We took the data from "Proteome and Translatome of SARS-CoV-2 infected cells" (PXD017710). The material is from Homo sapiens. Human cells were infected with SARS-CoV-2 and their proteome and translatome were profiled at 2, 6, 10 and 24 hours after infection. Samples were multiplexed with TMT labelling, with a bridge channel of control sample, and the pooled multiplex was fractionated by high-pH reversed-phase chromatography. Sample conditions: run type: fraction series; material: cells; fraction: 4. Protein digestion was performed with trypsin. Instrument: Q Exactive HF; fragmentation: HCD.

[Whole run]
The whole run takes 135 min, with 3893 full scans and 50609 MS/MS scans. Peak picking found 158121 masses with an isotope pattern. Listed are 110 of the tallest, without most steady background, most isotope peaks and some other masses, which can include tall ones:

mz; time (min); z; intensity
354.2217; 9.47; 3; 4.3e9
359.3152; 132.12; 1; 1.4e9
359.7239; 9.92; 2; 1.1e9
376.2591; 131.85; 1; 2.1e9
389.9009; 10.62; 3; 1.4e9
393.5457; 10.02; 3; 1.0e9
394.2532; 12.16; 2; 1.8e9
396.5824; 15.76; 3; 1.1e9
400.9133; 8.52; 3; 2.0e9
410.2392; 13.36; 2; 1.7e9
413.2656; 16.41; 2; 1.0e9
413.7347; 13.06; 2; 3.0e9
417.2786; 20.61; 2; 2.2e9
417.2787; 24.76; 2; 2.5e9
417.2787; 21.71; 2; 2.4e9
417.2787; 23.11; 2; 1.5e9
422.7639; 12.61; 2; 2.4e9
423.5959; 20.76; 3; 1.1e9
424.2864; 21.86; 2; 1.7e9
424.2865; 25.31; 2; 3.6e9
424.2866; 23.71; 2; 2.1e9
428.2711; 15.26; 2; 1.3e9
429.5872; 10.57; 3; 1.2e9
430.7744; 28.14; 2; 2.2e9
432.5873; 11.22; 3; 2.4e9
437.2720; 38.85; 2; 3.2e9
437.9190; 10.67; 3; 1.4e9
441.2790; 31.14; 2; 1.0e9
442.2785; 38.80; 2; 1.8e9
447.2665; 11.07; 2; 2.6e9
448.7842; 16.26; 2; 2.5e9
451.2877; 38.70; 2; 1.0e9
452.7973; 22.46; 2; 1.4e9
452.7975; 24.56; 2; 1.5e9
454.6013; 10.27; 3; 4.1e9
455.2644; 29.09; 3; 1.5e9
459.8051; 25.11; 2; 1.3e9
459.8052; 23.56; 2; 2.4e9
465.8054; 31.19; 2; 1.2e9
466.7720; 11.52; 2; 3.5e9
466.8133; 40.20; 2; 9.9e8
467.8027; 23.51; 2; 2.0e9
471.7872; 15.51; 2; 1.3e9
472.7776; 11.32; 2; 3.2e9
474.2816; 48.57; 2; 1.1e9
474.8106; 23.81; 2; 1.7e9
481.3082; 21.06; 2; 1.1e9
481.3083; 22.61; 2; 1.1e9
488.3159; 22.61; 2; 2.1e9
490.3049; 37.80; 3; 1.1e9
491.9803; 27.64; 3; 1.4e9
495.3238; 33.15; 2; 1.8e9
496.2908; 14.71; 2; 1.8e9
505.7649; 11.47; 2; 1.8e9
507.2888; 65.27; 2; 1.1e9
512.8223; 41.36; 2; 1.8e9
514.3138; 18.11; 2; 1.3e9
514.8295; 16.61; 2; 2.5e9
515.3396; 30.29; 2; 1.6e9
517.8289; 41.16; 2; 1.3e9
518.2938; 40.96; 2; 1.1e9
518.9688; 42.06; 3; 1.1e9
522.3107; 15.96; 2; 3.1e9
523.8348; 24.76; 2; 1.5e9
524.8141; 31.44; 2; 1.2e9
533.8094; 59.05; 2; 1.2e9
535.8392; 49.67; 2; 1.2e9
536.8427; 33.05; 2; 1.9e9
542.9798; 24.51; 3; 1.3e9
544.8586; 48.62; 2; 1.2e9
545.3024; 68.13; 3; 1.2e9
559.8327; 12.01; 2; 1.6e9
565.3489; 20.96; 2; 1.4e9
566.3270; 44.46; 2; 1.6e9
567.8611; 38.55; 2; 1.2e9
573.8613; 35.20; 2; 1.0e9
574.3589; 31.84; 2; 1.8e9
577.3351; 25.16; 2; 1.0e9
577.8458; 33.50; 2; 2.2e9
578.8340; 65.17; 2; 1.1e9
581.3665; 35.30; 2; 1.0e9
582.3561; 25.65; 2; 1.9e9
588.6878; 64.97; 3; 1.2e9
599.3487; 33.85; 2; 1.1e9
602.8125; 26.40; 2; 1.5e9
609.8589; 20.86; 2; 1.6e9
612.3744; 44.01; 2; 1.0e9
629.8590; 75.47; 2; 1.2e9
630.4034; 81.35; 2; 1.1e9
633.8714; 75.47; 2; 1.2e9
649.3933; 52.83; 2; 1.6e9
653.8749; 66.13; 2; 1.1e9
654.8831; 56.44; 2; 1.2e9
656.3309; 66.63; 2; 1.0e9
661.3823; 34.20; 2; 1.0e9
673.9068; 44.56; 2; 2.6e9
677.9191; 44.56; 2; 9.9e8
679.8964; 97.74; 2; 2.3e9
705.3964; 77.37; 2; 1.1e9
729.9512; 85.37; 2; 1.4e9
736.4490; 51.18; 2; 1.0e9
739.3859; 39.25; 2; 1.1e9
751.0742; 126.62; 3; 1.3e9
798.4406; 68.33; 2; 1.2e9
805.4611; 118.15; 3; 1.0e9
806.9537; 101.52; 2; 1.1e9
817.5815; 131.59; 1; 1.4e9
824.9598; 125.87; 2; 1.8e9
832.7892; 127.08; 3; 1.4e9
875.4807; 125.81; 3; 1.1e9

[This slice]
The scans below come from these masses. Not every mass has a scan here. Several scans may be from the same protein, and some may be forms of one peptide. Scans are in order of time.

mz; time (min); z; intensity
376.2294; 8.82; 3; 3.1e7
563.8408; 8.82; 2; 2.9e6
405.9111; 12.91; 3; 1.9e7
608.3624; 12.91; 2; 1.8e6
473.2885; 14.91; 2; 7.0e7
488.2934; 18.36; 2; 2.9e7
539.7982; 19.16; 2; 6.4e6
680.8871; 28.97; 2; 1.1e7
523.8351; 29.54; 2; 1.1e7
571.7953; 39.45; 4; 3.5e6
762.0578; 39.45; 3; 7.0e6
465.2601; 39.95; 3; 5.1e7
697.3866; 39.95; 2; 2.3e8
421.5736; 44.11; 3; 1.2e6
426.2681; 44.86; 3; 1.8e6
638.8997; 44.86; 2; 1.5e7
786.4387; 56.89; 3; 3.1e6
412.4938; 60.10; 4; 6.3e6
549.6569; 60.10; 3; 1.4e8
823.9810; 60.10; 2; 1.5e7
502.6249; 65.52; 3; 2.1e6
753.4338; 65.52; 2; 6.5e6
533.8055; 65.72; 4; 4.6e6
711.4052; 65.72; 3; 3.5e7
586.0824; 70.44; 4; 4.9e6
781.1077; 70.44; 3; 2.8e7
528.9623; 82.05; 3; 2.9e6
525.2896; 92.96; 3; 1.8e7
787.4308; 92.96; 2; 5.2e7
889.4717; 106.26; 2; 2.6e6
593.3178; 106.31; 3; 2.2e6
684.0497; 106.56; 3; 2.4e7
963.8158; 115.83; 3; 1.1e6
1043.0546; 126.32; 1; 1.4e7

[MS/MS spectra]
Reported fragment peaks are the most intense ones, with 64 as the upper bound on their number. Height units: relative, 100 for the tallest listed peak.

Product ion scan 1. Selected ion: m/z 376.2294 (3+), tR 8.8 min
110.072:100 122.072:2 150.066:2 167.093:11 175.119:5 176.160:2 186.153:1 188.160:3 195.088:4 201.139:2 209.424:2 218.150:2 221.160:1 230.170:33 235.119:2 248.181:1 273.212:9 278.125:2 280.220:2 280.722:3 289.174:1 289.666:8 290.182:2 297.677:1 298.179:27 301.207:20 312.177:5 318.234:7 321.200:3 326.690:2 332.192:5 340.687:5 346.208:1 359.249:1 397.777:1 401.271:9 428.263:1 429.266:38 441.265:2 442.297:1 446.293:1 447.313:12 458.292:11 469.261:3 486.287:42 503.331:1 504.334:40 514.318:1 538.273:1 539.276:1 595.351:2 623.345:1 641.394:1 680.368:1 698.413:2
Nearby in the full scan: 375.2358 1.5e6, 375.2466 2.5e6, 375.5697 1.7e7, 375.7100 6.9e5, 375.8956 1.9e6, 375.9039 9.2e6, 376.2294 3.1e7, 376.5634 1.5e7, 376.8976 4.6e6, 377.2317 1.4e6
Call: (tmt)-AQGHGAK(tmt)
Chance of being right: 99%
Alternative assignments: n/a
Marked peaks: {"110.072": "Imm-H", "167.093": "int(GH-CO)", "195.088": "int(GH)", "230.170": "tag ion", "273.212": "a1", "301.207": "b1", "312.177": "b4++", "321.200": "y4++", "340.687": "b5++", "359.249": "y1-NH3", "401.271": "a2", "429.266": "b2", "447.313": "y2", "458.292": "a3", "469.261": "b3-NH3", "486.287": "b3", "504.334": "y3", "595.351": "a4", "623.345": "b4", "641.394": "y4", "680.368": "b5", "698.413": "y5"}

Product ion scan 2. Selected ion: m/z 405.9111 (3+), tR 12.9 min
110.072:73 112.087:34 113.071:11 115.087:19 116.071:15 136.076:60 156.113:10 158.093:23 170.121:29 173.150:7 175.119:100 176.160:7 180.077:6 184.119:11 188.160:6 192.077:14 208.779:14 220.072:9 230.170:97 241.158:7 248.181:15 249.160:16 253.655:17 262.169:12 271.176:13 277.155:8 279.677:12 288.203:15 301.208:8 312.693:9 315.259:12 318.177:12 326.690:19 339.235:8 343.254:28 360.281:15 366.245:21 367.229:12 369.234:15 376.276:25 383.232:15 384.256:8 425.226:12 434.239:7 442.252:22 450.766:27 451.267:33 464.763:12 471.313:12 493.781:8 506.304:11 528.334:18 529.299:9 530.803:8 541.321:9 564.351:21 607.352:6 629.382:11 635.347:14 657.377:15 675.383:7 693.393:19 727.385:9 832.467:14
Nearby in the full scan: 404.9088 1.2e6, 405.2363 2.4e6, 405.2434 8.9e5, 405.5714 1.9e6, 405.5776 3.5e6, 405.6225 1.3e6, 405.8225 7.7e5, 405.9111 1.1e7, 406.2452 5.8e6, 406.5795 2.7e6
Call: (tmt)-HRELYLR
Chance of being right: 99%
Alternative assignments: n/a
Marked peaks: {"110.072": "Imm-H", "112.087": "Imm-R-NH3", "136.076": "Imm-Y", "158.093": "y1-NH3", "175.119": "y1", "184.119": "b1++", "230.170": "tag ion", "249.160": "int(LY-CO)", "253.655": "b2-NH3++", "262.169": "b2++", "271.176": "y2-NH3", "277.155": "int(LY)", "288.203": "y2", "318.177": "b3-NH3++", "326.690": "b3++", "339.235": "a1", "367.229": "b1", "383.232": "b4++", "434.239": "y3-NH3", "451.267": "y3", "464.763": "b5++", "506.304": "b2-NH3", "564.351": "y4", "635.347": "b3-NH3", "675.383": "y5-H2O", "693.393": "y5", "832.467": "y6-NH3"}

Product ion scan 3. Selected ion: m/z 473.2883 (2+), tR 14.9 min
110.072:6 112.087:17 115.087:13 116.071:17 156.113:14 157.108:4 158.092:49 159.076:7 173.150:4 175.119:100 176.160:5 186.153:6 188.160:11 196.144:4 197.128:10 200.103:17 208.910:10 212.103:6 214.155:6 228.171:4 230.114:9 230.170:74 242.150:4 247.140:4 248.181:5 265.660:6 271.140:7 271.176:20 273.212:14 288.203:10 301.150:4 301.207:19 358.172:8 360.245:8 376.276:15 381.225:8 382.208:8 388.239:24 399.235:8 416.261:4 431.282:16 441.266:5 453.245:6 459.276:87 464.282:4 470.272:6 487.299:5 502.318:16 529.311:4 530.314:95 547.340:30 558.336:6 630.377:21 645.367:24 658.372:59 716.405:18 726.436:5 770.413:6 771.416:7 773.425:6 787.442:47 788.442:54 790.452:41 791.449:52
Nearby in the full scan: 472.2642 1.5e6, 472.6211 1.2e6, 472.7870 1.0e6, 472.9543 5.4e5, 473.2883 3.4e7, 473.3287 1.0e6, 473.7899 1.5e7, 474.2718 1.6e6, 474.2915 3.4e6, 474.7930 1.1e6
Call: (tmt)-ASAAQLR
Chance of being right: 99%
Alternative assignments: n/a
Marked peaks: {"112.087": "Imm-R-NH3", "157.108": "y1-H2O", "158.092": "y1-NH3", "159.076": "int(SA)", "175.119": "y1", "200.103": "int(AQ)", "212.103": "int(SAA-H2O)", "214.155": "int(QL-CO)", "230.114": "int(SAA)", "230.170": "tag ion", "242.150": "int(QL)", "271.140": "int(AAQ)", "271.176": "y2-NH3", "273.212": "a1", "288.203": "y2", "301.207": "b1", "358.172": "int(SAAQ)", "360.245": "a2", "388.239": "b2", "399.235": "y3-NH3", "416.261": "y3", "431.282": "a3", "441.266": "b3-H2O", "459.276": "b3", "464.282": "p-H2O++", "470.272": "y4-NH3", "487.299": "y4", "502.318": "a4", "530.314": "b4", "558.336": "y5", "630.377": "a5", "645.367": "y6", "658.372": "b5"}

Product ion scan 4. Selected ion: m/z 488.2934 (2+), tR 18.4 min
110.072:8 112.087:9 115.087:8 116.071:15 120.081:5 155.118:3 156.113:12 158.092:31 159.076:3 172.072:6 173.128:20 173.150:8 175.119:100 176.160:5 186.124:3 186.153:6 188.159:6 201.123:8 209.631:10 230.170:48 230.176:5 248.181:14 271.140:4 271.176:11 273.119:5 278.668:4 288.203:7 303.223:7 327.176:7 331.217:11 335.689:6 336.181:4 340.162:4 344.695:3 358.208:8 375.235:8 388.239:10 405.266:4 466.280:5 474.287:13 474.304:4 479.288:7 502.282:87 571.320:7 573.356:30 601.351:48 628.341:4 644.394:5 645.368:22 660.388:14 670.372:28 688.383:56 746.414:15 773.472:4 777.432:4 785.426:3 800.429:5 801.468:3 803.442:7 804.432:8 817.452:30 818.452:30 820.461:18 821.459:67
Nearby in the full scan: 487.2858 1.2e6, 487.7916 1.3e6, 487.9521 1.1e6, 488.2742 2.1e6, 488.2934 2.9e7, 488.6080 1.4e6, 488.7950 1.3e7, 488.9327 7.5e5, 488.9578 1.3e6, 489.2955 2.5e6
Call: (tmt)-TGNVSIR
Chance of being right: 99%
Alternative assignments: n/a
Marked peaks: {"112.087": "Imm-R-NH3", "158.092": "y1-NH3", "172.072": "int(GN)", "173.128": "int(SI-CO)", "175.119": "y1", "201.123": "int(SI)", "230.170": "tag ion", "271.140": "int(GNV)", "271.176": "y2-NH3", "288.203": "y2", "303.223": "a1", "331.217": "b1", "358.208": "y3-NH3", "375.235": "y3", "388.239": "b2", "474.287": "a3", "474.304": "y4", "479.288": "p-H2O++", "502.282": "b3", "571.320": "y5-NH3", "573.356": "a4", "601.351": "b4", "628.341": "y6-NH3", "645.368": "y6", "660.388": "a5", "670.372": "b5-H2O", "688.383": "b5", "773.472": "a6", "801.468": "b6"}

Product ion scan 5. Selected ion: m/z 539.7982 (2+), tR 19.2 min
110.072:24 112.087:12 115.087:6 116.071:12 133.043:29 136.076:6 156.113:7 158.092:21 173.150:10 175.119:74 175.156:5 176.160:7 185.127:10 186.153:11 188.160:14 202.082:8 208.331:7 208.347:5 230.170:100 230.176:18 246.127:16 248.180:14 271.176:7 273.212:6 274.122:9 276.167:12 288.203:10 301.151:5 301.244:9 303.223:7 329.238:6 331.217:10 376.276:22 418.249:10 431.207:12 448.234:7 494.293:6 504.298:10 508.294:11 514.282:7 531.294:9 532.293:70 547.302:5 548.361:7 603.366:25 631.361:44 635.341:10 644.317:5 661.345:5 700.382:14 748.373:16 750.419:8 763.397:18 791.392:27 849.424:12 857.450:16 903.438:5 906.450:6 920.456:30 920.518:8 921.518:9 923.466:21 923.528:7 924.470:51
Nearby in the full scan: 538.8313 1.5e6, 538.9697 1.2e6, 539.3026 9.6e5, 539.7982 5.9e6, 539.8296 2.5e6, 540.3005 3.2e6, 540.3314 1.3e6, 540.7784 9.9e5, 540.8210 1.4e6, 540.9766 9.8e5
Call: (tmt)-TSNVC(cam)IR
Chance of being right: 99%
Alternative assignments: n/a
Marked peaks: {"112.087": "Imm-R-NH3", "133.043": "Imm-C(cam)", "158.092": "y1-NH3", "175.119": "y1", "230.170": "tag ion", "271.176": "y2-NH3", "288.203": "y2", "301.151": "int(SNV)", "303.223": "a1", "331.217": "b1", "418.249": "b2", "431.207": "y3-NH3", "448.234": "y3", "504.298": "a3", "514.282": "b3-H2O", "532.293": "b3", "547.302": "y4", "603.366": "a4", "631.361": "b4", "644.317": "y5-NH3", "661.345": "y5", "748.373": "y6", "763.397": "a5", "791.392": "b5"}

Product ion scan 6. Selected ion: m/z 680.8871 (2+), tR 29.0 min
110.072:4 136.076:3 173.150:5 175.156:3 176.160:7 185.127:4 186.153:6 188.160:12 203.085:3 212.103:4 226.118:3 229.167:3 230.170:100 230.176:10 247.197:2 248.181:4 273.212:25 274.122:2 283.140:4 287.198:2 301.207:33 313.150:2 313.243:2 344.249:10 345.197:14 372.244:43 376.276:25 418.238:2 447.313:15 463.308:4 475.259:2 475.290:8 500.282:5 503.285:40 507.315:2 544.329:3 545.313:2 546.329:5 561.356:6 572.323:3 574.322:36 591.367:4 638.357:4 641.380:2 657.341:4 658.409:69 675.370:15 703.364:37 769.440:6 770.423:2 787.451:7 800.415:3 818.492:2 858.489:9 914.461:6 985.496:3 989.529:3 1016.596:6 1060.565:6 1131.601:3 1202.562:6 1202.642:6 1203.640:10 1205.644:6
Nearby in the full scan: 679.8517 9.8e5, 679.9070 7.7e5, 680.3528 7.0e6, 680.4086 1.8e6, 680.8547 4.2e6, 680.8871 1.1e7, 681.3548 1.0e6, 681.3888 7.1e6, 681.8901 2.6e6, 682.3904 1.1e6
Call: (tmt)-AAMAEPNAK(tmt)
Chance of being right: 99%
Alternative assignments: n/a
Marked peaks: {"203.085": "int(AM)", "212.103": "int(PN)", "230.170": "tag ion", "273.212": "a1", "274.122": "int(AMA)", "283.140": "int(PNA)", "301.207": "b1", "344.249": "a2", "372.244": "b2", "376.276": "y1", "447.313": "y2", "475.290": "a3", "503.285": "b3", "544.329": "y3-NH3", "546.329": "a4", "561.356": "y3", "574.322": "b4", "641.380": "y4-NH3", "658.409": "y4", "675.370": "a5", "703.364": "b5", "769.440": "y5-H2O", "770.423": "y5-NH3", "787.451": "y5", "800.415": "b6", "858.489": "y6", "914.461": "b7", "985.496": "b8", "989.529": "y7", "1060.565": "y8"}

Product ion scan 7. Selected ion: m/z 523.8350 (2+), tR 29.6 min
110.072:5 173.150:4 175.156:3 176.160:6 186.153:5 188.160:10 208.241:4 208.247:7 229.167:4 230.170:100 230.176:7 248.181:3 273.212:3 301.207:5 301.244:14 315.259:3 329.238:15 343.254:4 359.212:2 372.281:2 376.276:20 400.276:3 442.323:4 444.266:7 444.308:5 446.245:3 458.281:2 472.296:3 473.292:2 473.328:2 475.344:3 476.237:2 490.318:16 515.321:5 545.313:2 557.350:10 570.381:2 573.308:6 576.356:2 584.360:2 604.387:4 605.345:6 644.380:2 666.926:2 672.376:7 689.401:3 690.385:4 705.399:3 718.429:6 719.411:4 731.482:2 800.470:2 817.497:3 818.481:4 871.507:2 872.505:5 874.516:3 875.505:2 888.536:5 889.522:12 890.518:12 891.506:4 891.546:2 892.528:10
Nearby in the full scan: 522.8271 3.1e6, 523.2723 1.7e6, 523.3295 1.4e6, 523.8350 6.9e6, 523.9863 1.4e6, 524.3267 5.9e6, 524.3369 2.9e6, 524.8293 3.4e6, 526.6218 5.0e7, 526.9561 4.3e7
Call: no confident match

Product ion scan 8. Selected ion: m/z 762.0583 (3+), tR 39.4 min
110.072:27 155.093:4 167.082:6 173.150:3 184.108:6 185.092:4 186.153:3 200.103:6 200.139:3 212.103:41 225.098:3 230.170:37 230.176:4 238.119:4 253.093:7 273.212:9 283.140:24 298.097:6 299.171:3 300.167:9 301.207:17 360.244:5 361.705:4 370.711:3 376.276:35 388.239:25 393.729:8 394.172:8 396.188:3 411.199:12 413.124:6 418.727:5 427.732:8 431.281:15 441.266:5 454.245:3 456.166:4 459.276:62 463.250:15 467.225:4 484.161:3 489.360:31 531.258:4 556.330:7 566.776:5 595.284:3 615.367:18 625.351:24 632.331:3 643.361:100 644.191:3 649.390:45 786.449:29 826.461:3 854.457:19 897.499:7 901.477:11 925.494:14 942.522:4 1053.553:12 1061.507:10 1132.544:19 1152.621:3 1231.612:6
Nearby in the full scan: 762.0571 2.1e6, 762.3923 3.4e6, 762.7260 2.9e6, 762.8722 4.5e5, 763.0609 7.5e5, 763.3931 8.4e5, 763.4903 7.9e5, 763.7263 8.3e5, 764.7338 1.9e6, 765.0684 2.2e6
Call: (tmt)-ASAPSPNAQVAC(cam)DHC(cam)LK(tmt)
Chance of being right: 99%
Alternative assignments: n/a
Marked peaks: {"110.072": "Imm-H", "167.082": "int(PS-H2O)", "184.108": "int(PN-CO)", "185.092": "int(PS)", "200.103": "int(AQ)", "212.103": "int(PN)", "225.098": "int(DH-CO)", "230.170": "tag ion", "253.093": "int(DH)", "273.212": "a1", "283.140": "int(PNA)", "298.097": "int(HC(cam))", "299.171": "int(AQV)", "301.207": "b1", "360.244": "a2", "376.276": "y1", "388.239": "b2", "393.729": "y4++", "396.188": "int(PSPN)", "411.199": "int(PNAQ)", "413.124": "int(C(cam)DH)", "431.281": "a3", "441.266": "b3-H2O", "459.276": "b3", "467.225": "int(PSPNA)", "484.161": "int(AC(cam)DH)", "489.360": "y2", "531.258": "y6++", "556.330": "b4", "566.776": "y7++", "595.284": "int(PSPNAQ)", "615.367": "a5", "625.351": "b5-H2O", "643.361": "b5", "649.390": "y3", "786.449": "y4", "826.461": "a7", "854.457": "b7", "897.499": "a8", "901.477": "y5", "925.494": "b8", "1053.553": "b9", "1061.507": "y6", "1132.544": "y7", "1152.621": "b10", "1231.612": "y8"}

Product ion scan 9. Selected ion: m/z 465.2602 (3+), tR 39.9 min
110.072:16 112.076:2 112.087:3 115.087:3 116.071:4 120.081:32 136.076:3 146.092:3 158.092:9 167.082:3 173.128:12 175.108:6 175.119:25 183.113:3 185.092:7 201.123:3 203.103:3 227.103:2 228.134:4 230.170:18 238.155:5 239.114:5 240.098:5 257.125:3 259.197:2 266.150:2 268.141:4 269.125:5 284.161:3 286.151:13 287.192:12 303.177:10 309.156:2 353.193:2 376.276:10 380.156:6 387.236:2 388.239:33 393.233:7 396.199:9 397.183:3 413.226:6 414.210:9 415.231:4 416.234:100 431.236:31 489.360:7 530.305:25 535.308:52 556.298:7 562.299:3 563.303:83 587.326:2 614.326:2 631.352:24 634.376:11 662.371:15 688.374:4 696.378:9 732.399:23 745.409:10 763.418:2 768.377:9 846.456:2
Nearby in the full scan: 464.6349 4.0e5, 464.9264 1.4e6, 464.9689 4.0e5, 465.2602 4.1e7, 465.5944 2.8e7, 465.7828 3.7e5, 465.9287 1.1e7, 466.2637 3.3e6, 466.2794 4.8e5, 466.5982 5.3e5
Call: (tmt)-GEFVTTVQQR
Chance of being right: 99%
Alternative assignments: n/a
Marked peaks: {"112.087": "Imm-R-NH3", "120.081": "Imm-F", "158.092": "y1-NH3", "173.128": "int(VT-CO)", "175.108": "int(TT-CO)", "175.119": "y1", "183.113": "int(VT-H2O)", "185.092": "int(TT-H2O)", "201.123": "int(VT)", "203.103": "int(TT)", "228.134": "int(VQ)", "230.170": "tag ion", "257.125": "int(QQ)", "259.197": "a1", "286.151": "y2-NH3", "287.192": "b1", "303.177": "y2", "388.239": "a2", "413.226": "y3-H2O", "414.210": "y3-NH3", "416.234": "b2", "431.236": "y3", "530.305": "y4", "535.308": "a3", "563.303": "b3", "614.326": "y5-NH3", "631.352": "y5", "634.376": "a4", "662.371": "b4", "732.399": "y6", "745.409": "b5-H2O", "763.418": "b5", "846.456": "b6-H2O"}

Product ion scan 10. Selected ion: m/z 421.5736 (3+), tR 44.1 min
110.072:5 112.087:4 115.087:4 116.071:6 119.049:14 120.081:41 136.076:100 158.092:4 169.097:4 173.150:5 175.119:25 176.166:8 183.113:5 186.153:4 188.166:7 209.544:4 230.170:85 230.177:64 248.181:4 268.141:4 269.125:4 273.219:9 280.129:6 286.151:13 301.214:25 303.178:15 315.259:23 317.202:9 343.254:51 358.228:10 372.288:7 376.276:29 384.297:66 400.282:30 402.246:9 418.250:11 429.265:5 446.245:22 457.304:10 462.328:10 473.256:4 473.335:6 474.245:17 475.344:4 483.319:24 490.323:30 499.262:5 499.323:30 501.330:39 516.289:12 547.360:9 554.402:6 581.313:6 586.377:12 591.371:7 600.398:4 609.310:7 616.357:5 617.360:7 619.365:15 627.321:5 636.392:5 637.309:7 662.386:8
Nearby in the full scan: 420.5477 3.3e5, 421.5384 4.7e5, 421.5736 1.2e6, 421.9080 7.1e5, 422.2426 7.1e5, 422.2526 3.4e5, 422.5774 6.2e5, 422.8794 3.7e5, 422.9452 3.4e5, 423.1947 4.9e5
Call: (tmt)-LFEQNVQR
Chance of being right: 99%
Alternative assignments: n/a
Marked peaks: {"112.087": "Imm-R-NH3", "120.081": "Imm-F", "158.092": "y1-NH3", "175.119": "y1", "230.170": "tag ion", "286.151": "y2-NH3", "303.178": "y2", "315.259": "a1", "343.254": "b1", "402.246": "y3", "462.328": "a2", "490.323": "b2", "499.262": "y4-NH3", "516.289": "y4", "591.371": "a3", "619.365": "b3", "627.321": "y5-NH3"}

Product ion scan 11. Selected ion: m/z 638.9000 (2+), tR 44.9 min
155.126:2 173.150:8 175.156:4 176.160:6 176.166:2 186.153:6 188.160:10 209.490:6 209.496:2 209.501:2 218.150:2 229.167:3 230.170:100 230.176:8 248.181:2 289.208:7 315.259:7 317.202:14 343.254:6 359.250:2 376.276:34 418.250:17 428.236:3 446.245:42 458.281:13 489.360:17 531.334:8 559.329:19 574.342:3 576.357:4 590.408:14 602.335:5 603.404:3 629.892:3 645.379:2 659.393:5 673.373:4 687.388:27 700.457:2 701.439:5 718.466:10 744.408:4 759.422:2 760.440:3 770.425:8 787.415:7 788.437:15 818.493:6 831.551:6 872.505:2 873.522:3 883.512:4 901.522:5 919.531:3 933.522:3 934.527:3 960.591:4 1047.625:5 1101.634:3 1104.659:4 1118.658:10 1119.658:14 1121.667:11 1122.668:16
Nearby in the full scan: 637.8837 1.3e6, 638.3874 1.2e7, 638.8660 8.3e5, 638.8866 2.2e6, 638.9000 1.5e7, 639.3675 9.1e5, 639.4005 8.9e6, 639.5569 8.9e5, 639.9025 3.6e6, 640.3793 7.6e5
Call: (tmt)-SEIQTLK(tmt)
Chance of being right: 99%
Alternative assignments: n/a
Marked peaks: {"230.170": "tag ion", "289.208": "a1", "317.202": "b1", "359.250": "y1-NH3", "376.276": "y1", "418.250": "a2", "428.236": "b2-H2O", "446.245": "b2", "489.360": "y2", "531.334": "a3", "559.329": "b3", "590.408": "y3", "629.892": "p-H2O++", "659.393": "a4", "687.388": "b4", "700.457": "y4-H2O", "701.439": "y4-NH3", "718.466": "y4", "760.440": "a5", "770.425": "b5-H2O", "788.437": "b5", "831.551": "y5", "873.522": "a6", "883.512": "b6-H2O", "901.522": "b6", "960.591": "y6"}

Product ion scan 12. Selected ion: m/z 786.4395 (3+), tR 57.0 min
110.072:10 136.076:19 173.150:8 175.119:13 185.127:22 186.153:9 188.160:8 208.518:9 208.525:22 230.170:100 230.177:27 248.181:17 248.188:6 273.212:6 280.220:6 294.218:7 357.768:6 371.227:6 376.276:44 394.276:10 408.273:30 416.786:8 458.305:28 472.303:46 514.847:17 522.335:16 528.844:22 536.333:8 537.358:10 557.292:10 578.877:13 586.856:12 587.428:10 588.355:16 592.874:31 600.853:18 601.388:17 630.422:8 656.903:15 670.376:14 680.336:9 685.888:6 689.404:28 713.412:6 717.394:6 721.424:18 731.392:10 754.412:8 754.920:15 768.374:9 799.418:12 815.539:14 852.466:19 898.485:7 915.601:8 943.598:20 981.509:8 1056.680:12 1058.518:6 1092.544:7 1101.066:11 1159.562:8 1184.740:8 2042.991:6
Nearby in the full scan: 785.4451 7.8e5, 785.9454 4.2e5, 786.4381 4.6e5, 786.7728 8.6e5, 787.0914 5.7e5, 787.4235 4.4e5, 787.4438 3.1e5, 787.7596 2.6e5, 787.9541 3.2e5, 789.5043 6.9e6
Call: (tmt)-K(tmt)VEQLQQEYTEM(ox)K(tmt)
Chance of being right: 99%
Alternative assignments: n/a
Marked peaks: {"136.076": "Imm-Y", "230.170": "tag ion", "294.218": "b1++", "376.276": "y1", "408.273": "b3++", "472.303": "b4++", "528.844": "b5++", "587.428": "b1", "588.355": "y3-CH4SO", "592.874": "b6++", "656.903": "b7++", "689.404": "y4-CH4SO", "721.424": "b8++", "815.539": "b3", "852.466": "y5-CH4SO", "915.601": "a4", "943.598": "b4", "981.509": "y6-CH4SO", "1056.680": "b5", "1184.740": "b6"}

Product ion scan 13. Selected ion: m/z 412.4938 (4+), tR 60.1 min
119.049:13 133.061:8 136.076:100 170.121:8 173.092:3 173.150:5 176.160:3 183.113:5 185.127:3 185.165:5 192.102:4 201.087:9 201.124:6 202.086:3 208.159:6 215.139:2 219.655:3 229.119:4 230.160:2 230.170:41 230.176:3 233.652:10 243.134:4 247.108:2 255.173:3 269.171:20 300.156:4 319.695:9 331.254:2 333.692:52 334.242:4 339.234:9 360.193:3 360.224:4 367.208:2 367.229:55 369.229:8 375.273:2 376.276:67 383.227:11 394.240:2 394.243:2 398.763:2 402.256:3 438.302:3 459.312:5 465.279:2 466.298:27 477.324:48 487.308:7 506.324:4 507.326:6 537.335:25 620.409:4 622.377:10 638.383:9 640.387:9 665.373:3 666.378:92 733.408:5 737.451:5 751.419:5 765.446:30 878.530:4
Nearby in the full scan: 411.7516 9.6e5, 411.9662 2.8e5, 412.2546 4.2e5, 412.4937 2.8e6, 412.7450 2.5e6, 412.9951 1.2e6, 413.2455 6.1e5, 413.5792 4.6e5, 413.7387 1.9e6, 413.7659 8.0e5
Call: (tmt)-HVAEVLEYTK(tmt)
Chance of being right: 99%
Alternative assignments: n/a
Marked peaks: {"136.076": "Imm-Y", "173.092": "int(AE-CO)", "201.087": "int(AE)", "201.124": "int(EV-CO)", "215.139": "int(LE-CO)", "229.119": "int(EV)", "230.160": "y2-H2O++", "230.170": "tag ion", "233.652": "b2++", "243.134": "int(LE)", "269.171": "b3++", "300.156": "int(VAE)", "333.692": "b4++", "339.234": "a1", "367.229": "b1", "376.276": "y1", "383.227": "b5++", "438.302": "a2", "459.312": "y2-H2O", "466.298": "b2", "477.324": "y2", "537.335": "b3", "622.377": "y3-H2O", "638.383": "a4", "640.387": "y3", "666.378": "b4", "737.451": "a5", "751.419": "y4-H2O", "765.446": "b5", "878.530": "b6"}

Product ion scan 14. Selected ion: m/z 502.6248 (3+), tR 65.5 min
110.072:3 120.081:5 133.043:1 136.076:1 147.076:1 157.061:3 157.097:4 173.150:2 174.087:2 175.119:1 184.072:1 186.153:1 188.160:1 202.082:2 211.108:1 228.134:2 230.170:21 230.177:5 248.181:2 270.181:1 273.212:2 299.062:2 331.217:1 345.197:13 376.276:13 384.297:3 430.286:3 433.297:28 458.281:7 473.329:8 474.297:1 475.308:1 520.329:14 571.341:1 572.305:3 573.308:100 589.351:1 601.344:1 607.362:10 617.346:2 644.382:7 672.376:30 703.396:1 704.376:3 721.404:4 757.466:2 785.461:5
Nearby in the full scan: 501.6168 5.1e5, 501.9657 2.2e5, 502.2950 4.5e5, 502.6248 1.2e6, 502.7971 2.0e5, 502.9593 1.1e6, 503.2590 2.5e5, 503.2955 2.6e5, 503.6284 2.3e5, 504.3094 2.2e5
Call: (tmt)-DIDVLNSSGK(tmt)
Chance of being right: 99%
Alternative assignments: n/a
Marked peaks: {"174.087": "int(NS-CO)", "184.072": "int(NS-H2O)", "202.082": "int(NS)", "228.134": "int(LN)", "230.170": "tag ion", "345.197": "b1", "376.276": "y1", "430.286": "a2", "433.297": "y2", "458.281": "b2", "520.329": "y3", "573.308": "b3", "589.351": "y4-H2O", "607.362": "y4", "644.382": "a4", "672.376": "b4", "703.396": "y5-H2O", "704.376": "y5-NH3", "721.404": "y5", "757.466": "a5", "785.461": "b5"}

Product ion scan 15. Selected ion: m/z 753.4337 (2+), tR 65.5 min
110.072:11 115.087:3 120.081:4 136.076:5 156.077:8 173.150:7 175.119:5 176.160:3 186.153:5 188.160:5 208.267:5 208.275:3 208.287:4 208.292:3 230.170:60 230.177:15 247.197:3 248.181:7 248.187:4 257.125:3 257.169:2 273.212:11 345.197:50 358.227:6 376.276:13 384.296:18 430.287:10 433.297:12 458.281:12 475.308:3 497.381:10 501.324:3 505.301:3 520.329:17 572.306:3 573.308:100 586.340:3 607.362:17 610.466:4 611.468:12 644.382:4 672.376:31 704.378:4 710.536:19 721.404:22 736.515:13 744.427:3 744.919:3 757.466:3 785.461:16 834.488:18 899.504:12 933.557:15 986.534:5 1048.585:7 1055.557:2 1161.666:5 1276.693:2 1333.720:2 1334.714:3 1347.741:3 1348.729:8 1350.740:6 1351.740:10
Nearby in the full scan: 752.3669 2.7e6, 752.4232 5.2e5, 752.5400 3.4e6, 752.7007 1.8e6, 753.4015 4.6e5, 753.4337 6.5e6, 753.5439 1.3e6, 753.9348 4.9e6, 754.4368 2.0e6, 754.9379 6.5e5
Same neutral mass as scan 14, in a different charge state and at about the same time. Recurring here: that scan's b3, b4, b5, y1, y2, y3, y4 and y5.
Call: (tmt)-DIDVLNSSGK(tmt)
Chance of being right: 99%
Alternative assignments: n/a
Marked peaks: {"230.170": "tag ion", "345.197": "b1", "376.276": "y1", "430.287": "a2", "433.297": "y2", "458.281": "b2", "520.329": "y3", "573.308": "b3", "607.362": "y4", "644.382": "a4", "672.376": "b4", "704.378": "y5-NH3", "721.404": "y5", "744.427": "p-H2O++", "744.919": "p-NH3++", "757.466": "a5", "785.461": "b5", "834.488": "y6", "899.504": "b6", "933.557": "y7", "986.534": "b7", "1048.585": "y8", "1055.557": "b8-H2O", "1161.666": "y9"}

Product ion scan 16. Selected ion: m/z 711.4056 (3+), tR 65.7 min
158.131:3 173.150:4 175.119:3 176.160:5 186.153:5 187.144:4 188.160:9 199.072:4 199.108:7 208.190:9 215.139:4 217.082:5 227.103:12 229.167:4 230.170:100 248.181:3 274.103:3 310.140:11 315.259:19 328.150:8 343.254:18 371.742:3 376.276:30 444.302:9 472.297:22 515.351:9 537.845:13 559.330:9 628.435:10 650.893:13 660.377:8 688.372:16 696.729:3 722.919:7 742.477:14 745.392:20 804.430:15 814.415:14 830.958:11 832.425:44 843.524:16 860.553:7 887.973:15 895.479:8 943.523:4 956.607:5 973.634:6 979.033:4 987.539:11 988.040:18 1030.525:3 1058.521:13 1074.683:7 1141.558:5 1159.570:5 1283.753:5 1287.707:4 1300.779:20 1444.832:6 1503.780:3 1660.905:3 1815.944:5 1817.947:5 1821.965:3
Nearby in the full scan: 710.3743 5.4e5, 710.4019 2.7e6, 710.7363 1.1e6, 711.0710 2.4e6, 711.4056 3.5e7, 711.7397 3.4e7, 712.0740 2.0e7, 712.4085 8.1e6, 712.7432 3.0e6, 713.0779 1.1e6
Call: (tmt)-LESEGSPETLTNLRK(tmt)
Chance of being right: 99%
Alternative assignments: n/a
Marked peaks: {"187.144": "int(TL-CO)", "199.072": "int(ES-H2O)", "199.108": "int(PE-CO)", "215.139": "int(TL)", "217.082": "int(ES)", "227.103": "int(PE)", "230.170": "tag ion", "274.103": "int(SEG)", "310.140": "int(PET-H2O)", "315.259": "a1", "328.150": "int(PET)", "343.254": "b1", "371.742": "y4-NH3++", "376.276": "y1", "444.302": "a2", "472.297": "b2", "515.351": "y2-NH3", "537.845": "y7++", "559.330": "b3", "628.435": "y3-NH3", "650.893": "y9++", "660.377": "a4", "688.372": "b4", "722.919": "y11++", "742.477": "y4-NH3", "745.392": "b5", "804.430": "a6", "814.415": "b6-H2O", "830.958": "y13++", "832.425": "b6", "843.524": "y5-NH3", "860.553": "y5", "895.479": "y14++", "956.607": "y6-NH3", "973.634": "y6", "1030.525": "a8", "1058.521": "b8", "1074.683": "y7", "1141.558": "b9-H2O", "1159.570": "b9", "1283.753": "y9-NH3", "1300.779": "y9", "1444.832": "y11", "1660.905": "y13"}

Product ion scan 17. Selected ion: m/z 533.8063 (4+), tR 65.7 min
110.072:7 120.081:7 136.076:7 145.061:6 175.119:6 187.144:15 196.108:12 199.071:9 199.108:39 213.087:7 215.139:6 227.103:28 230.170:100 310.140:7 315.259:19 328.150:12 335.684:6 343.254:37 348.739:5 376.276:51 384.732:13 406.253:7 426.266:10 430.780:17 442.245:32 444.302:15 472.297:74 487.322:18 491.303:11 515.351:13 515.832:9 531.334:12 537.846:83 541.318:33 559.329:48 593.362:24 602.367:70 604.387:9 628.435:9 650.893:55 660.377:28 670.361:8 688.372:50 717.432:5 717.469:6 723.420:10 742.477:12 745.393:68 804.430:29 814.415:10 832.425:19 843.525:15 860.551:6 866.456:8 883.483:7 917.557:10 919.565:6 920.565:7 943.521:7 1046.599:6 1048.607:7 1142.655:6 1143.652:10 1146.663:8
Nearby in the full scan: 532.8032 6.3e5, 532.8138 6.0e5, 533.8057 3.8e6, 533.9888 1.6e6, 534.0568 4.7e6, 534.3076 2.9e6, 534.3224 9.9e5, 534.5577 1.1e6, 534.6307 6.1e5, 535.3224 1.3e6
Same neutral mass as scan 16, in a different charge state and at about the same time. Shared peaks include scan 16's b3, b4, b5, b6, y1, y5, y7++ and y9++.
Call: (tmt)-LESEGSPETLTNLRK(tmt)
Chance of being right: 99%
Alternative assignments: n/a
Marked peaks: {"145.061": "int(GS)", "187.144": "int(TL-CO)", "199.108": "int(PE-CO)", "215.139": "int(TL)", "227.103": "int(PE)", "230.170": "tag ion", "310.140": "int(PET-H2O)", "315.259": "a1", "328.150": "int(PET)", "343.254": "b1", "376.276": "y1", "430.780": "y5++", "444.302": "a2", "472.297": "b2", "487.322": "y6++", "515.351": "y2-NH3", "531.334": "a3", "537.846": "y7++", "541.318": "b3-H2O", "559.329": "b3", "593.362": "y8-H2O++", "602.367": "y8++", "628.435": "y3-NH3", "650.893": "y9++", "660.377": "a4", "670.361": "b4-H2O", "688.372": "b4", "742.477": "y4-NH3", "745.393": "b5", "804.430": "a6", "814.415": "b6-H2O", "832.425": "b6", "843.525": "y5-NH3", "860.551": "y5"}

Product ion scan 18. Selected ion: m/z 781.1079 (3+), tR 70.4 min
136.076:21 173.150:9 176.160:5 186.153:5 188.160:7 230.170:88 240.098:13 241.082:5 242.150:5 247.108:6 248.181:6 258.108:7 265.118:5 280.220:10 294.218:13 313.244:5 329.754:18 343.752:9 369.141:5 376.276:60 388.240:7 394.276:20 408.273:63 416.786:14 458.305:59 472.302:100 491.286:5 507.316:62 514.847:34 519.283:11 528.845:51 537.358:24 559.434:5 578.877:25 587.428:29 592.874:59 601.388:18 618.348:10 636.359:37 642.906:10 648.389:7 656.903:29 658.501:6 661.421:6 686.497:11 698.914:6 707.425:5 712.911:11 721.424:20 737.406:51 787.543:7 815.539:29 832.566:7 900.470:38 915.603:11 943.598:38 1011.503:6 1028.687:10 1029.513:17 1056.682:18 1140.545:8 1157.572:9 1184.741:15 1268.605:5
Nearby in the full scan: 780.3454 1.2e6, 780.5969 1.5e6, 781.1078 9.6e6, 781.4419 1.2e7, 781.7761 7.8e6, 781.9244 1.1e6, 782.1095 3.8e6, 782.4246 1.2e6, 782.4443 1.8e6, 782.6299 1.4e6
Relative to scan 12, the neutral mass is about 15.99 Da lighter. Shared peaks include that scan's b4++, b5, b5++, b6, b6++, b7++, b8++ and y1.
Call: (tmt)-K(tmt)VEQLQQEYTEMK(tmt)
Chance of being right: 99%
Alternative assignments: n/a
Marked peaks: {"136.076": "Imm-Y", "230.170": "tag ion", "240.098": "int(EQ-H2O)", "242.150": "int(QL)", "247.108": "int(YT-H2O)", "258.108": "int(EQ)", "265.118": "int(YT)", "294.218": "b1++", "343.752": "b2++", "376.276": "y1", "408.273": "b3++", "472.302": "b4++", "507.316": "y2", "528.845": "b5++", "559.434": "a1", "587.428": "b1", "592.874": "b6++", "618.348": "y3-H2O", "636.359": "y3", "648.389": "b7-NH3++", "656.903": "b7++", "658.501": "a2", "686.497": "b2", "712.911": "b8-NH3++", "721.424": "b8++", "737.406": "y4", "787.543": "a3", "815.539": "b3", "900.470": "y5", "915.603": "a4", "943.598": "b4", "1011.503": "y6-H2O", "1028.687": "a5", "1029.513": "y6", "1056.682": "b5", "1140.545": "y7-NH3", "1157.572": "y7", "1184.741": "b6", "1268.605": "y8-NH3"}

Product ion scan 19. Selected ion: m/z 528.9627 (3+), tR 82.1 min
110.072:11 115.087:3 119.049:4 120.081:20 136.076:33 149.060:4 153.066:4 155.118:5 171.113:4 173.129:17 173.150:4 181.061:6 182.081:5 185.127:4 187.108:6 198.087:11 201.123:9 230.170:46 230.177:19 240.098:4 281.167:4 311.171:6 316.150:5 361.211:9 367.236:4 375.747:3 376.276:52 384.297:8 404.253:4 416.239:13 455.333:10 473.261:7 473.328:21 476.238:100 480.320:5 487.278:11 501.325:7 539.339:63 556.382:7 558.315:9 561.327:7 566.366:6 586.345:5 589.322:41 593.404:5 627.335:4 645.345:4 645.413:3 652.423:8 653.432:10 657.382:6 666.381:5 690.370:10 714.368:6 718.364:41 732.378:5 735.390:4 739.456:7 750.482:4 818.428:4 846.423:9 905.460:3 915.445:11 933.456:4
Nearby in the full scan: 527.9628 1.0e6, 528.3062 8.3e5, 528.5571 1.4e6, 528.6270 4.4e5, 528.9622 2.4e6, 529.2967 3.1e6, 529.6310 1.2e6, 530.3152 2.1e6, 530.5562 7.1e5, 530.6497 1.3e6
Call: (tmt)-MDIEQSLYK(tmt)
Chance of being right: 99%
Alternative assignments: n/a
Marked peaks: {"136.076": "Imm-Y", "173.129": "int(SL-CO)", "201.123": "int(SL)", "230.170": "tag ion", "361.211": "b1", "376.276": "y1", "476.238": "b2", "539.339": "y2", "561.327": "a3", "589.322": "b3", "652.423": "y3", "690.370": "a4", "718.364": "b4", "739.456": "y4", "818.428": "a5", "846.423": "b5", "905.460": "a6", "915.445": "b6-H2O", "933.456": "b6"}

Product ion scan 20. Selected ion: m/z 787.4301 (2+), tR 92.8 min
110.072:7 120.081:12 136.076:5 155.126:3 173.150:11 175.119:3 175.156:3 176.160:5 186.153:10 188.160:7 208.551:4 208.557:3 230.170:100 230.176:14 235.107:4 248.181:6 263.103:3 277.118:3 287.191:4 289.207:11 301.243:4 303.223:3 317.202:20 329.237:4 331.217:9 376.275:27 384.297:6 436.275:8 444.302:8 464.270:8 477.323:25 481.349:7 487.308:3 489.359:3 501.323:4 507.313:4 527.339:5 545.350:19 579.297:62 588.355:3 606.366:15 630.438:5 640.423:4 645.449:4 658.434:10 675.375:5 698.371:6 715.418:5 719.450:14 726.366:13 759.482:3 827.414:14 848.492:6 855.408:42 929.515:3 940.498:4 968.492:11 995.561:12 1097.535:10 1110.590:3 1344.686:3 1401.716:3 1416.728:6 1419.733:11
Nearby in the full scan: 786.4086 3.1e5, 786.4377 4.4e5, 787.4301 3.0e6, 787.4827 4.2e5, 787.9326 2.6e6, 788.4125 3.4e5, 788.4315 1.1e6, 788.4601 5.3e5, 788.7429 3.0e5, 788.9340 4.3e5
Call: (tmt)-SFDFEIETK(tmt)
Chance of being right: 99%
Alternative assignments: n/a
Marked peaks: {"120.081": "Imm-F", "230.170": "tag ion", "235.107": "int(FD-CO)", "263.103": "int(FD)", "277.118": "int(FE)", "289.207": "a1", "317.202": "b1", "376.275": "y1", "436.275": "a2", "464.270": "b2", "477.323": "y2", "579.297": "b3", "588.355": "y3-H2O", "606.366": "y3", "698.371": "a4", "719.450": "y4", "726.366": "b4", "827.414": "a5", "848.492": "y5", "855.408": "b5", "940.498": "a6", "968.492": "b6", "995.561": "y6", "1097.535": "b7", "1110.590": "y7"}

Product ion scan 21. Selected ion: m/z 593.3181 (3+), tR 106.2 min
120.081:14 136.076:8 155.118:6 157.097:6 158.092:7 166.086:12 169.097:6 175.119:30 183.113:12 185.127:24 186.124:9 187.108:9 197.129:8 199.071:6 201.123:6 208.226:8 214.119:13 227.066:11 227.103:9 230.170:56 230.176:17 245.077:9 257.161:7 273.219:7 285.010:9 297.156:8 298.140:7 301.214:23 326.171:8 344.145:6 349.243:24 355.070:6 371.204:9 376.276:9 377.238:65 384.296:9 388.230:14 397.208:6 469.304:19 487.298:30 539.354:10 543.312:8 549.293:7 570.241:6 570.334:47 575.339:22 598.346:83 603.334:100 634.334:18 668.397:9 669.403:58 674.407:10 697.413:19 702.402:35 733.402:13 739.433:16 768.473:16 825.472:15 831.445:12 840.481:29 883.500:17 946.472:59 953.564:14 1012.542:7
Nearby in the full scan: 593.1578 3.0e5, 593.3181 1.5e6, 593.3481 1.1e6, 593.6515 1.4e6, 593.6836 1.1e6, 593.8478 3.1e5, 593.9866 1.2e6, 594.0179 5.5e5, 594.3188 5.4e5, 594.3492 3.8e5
Call: (tmt)-FPEVEDVVM(ox)VNVR
Chance of being right: 99%
Alternative assignments: n/a
Marked peaks: {"120.081": "Imm-F", "158.092": "y1-NH3", "175.119": "y1", "230.170": "tag ion", "257.161": "y2-NH3", "326.171": "int(PEV)", "344.145": "int(VED)", "349.243": "a1", "371.204": "y3-NH3", "377.238": "b1", "388.230": "y3", "487.298": "y4", "570.241": "int(PEVED)", "570.334": "y5-CH4SO", "575.339": "a3", "603.334": "b3", "634.334": "y5", "669.403": "y6-CH4SO", "674.407": "a4", "702.402": "b4", "733.402": "y6", "768.473": "y7-CH4SO", "831.445": "b5", "883.500": "y8-CH4SO", "946.472": "b6", "1012.542": "y9-CH4SO"}

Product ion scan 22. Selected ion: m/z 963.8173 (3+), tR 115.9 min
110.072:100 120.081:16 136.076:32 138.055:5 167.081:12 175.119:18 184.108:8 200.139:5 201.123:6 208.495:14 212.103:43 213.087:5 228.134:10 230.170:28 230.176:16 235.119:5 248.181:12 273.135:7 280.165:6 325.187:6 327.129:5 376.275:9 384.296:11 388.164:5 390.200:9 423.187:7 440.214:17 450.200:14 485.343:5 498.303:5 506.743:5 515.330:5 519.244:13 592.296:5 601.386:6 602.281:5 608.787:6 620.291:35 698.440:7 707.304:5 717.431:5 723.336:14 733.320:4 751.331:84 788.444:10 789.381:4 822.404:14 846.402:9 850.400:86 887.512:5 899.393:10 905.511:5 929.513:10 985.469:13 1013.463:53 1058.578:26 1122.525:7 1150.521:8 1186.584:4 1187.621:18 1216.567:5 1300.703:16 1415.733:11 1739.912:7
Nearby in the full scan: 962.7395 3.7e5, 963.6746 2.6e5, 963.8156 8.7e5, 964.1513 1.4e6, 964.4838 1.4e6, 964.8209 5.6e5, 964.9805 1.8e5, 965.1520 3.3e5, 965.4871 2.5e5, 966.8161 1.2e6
Call: (tmt)-C(cam)ETMVYHPNIDLEGNVC(cam)LNILR
Chance of being right: 99%
Alternative assignments: n/a
Marked peaks: {"110.072": "Imm-H", "136.076": "Imm-Y", "175.119": "y1", "184.108": "int(PN-CO)", "200.139": "int(NI-CO)", "212.103": "int(PN)", "228.134": "int(NI)", "230.170": "tag ion", "235.119": "int(HP)", "325.187": "int(PNI)", "388.164": "int(C(cam)LN)", "390.200": "b1", "440.214": "int(PNID)", "498.303": "y4-NH3", "515.330": "y4", "519.244": "b2", "592.296": "a3", "602.281": "b3-H2O", "620.291": "b3", "723.336": "a4", "733.320": "b4-H2O", "751.331": "b4", "788.444": "y6", "822.404": "a5", "850.400": "b5", "887.512": "y7", "985.469": "a6", "1013.463": "b6", "1058.578": "y9", "1122.525": "a7", "1150.521": "b7", "1187.621": "y10", "1300.703": "y11", "1415.733": "y12", "1739.912": "y15"}

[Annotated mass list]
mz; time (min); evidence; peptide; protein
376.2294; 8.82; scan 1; (tmt)-AQGHGAK(tmt); HACD3
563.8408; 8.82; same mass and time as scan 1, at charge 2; (tmt)-AQGHGAK(tmt); HACD3
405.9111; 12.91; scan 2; (tmt)-HRELYLR; HACD3
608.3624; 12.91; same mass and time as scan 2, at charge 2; (tmt)-HRELYLR; HACD3
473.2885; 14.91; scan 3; (tmt)-ASAAQLR; UBE2M
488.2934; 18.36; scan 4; (tmt)-TGNVSIR; RPS11
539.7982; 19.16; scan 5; (tmt)-TSNVC(cam)IR; SMARCA1
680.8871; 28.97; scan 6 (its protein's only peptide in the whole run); (tmt)-AAMAEPNAK(tmt); SQLE (rests on one peptide)
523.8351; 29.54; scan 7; not assigned; -
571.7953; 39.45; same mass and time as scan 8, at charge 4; (tmt)-ASAPSPNAQVAC(cam)DHC(cam)LK(tmt); TRIM25
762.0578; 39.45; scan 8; (tmt)-ASAPSPNAQVAC(cam)DHC(cam)LK(tmt); TRIM25
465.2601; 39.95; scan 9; (tmt)-GEFVTTVQQR; MDH1
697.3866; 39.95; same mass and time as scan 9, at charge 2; (tmt)-GEFVTTVQQR; MDH1
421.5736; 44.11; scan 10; (tmt)-LFEQNVQR; UBE2M
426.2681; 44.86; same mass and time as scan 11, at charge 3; (tmt)-SEIQTLK(tmt); TRIM25
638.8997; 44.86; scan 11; (tmt)-SEIQTLK(tmt); TRIM25
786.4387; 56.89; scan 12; (tmt)-K(tmt)VEQLQQEYTEM(ox)K(tmt); TRIM25
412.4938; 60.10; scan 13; (tmt)-HVAEVLEYTK(tmt); EIF2S1
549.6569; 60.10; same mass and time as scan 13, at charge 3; (tmt)-HVAEVLEYTK(tmt); EIF2S1
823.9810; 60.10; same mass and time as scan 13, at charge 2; (tmt)-HVAEVLEYTK(tmt); EIF2S1
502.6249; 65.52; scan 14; (tmt)-DIDVLNSSGK(tmt); SMARCA1
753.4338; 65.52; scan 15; (tmt)-DIDVLNSSGK(tmt); SMARCA1
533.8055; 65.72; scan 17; (tmt)-LESEGSPETLTNLRK(tmt); HACD3
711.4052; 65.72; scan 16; (tmt)-LESEGSPETLTNLRK(tmt); HACD3
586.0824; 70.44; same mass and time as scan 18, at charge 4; (tmt)-K(tmt)VEQLQQEYTEMK(tmt); TRIM25
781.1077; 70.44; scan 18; (tmt)-K(tmt)VEQLQQEYTEMK(tmt); TRIM25
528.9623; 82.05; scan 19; (tmt)-MDIEQSLYK(tmt); SMARCA1
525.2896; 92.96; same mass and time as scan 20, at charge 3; (tmt)-SFDFEIETK(tmt); SSRP1
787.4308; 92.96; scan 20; (tmt)-SFDFEIETK(tmt); SSRP1
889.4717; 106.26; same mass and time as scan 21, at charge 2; (tmt)-FPEVEDVVM(ox)VNVR; EIF2S1
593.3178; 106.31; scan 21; (tmt)-FPEVEDVVM(ox)VNVR; EIF2S1
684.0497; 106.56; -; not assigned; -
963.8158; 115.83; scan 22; (tmt)-C(cam)ETMVYHPNIDLEGNVC(cam)LNILR; UBE2M
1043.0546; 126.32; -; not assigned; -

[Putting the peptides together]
- Scans 1, 2, 16 and 17: 3 peptides of Very-long-chain (3R)-3-hydroxyacyl-CoA dehydratase 3 (HACD3, Q9P035). These scans cover residues 16-22, 44-50 and 133-147 of its 362 residues.
- Scans 3, 10 and 22: 3 peptides of NEDD8-conjugating enzyme Ubc12 (UBE2M, P61081). These scans cover residues 27-33, 95-116 and 159-166 of its 183 residues.
- Scans 5, 14, 15 and 19: 3 peptides of SWI/SNF-related matrix-associated actin-dependent regulator of chromatin subfamily A member 1 (SMARCA1, P28370). These scans cover residues 164-170, 434-443 and 708-716 of its 1042 residues.
- Scans 8, 11, 12 and 18: 3 peptides of E3 ubiquitin/ISG15 ligase TRIM25 (TRIM25, Q14258). These scans cover residues 96-112, 237-249 and 286-292 of its 630 residues.
- Scans 13 and 21: 2 peptides of Eukaryotic translation initiation factor 2 subunit 1 (EIF2S1, P05198). These scans cover residues 13-25 and 114-123 of its 315 residues.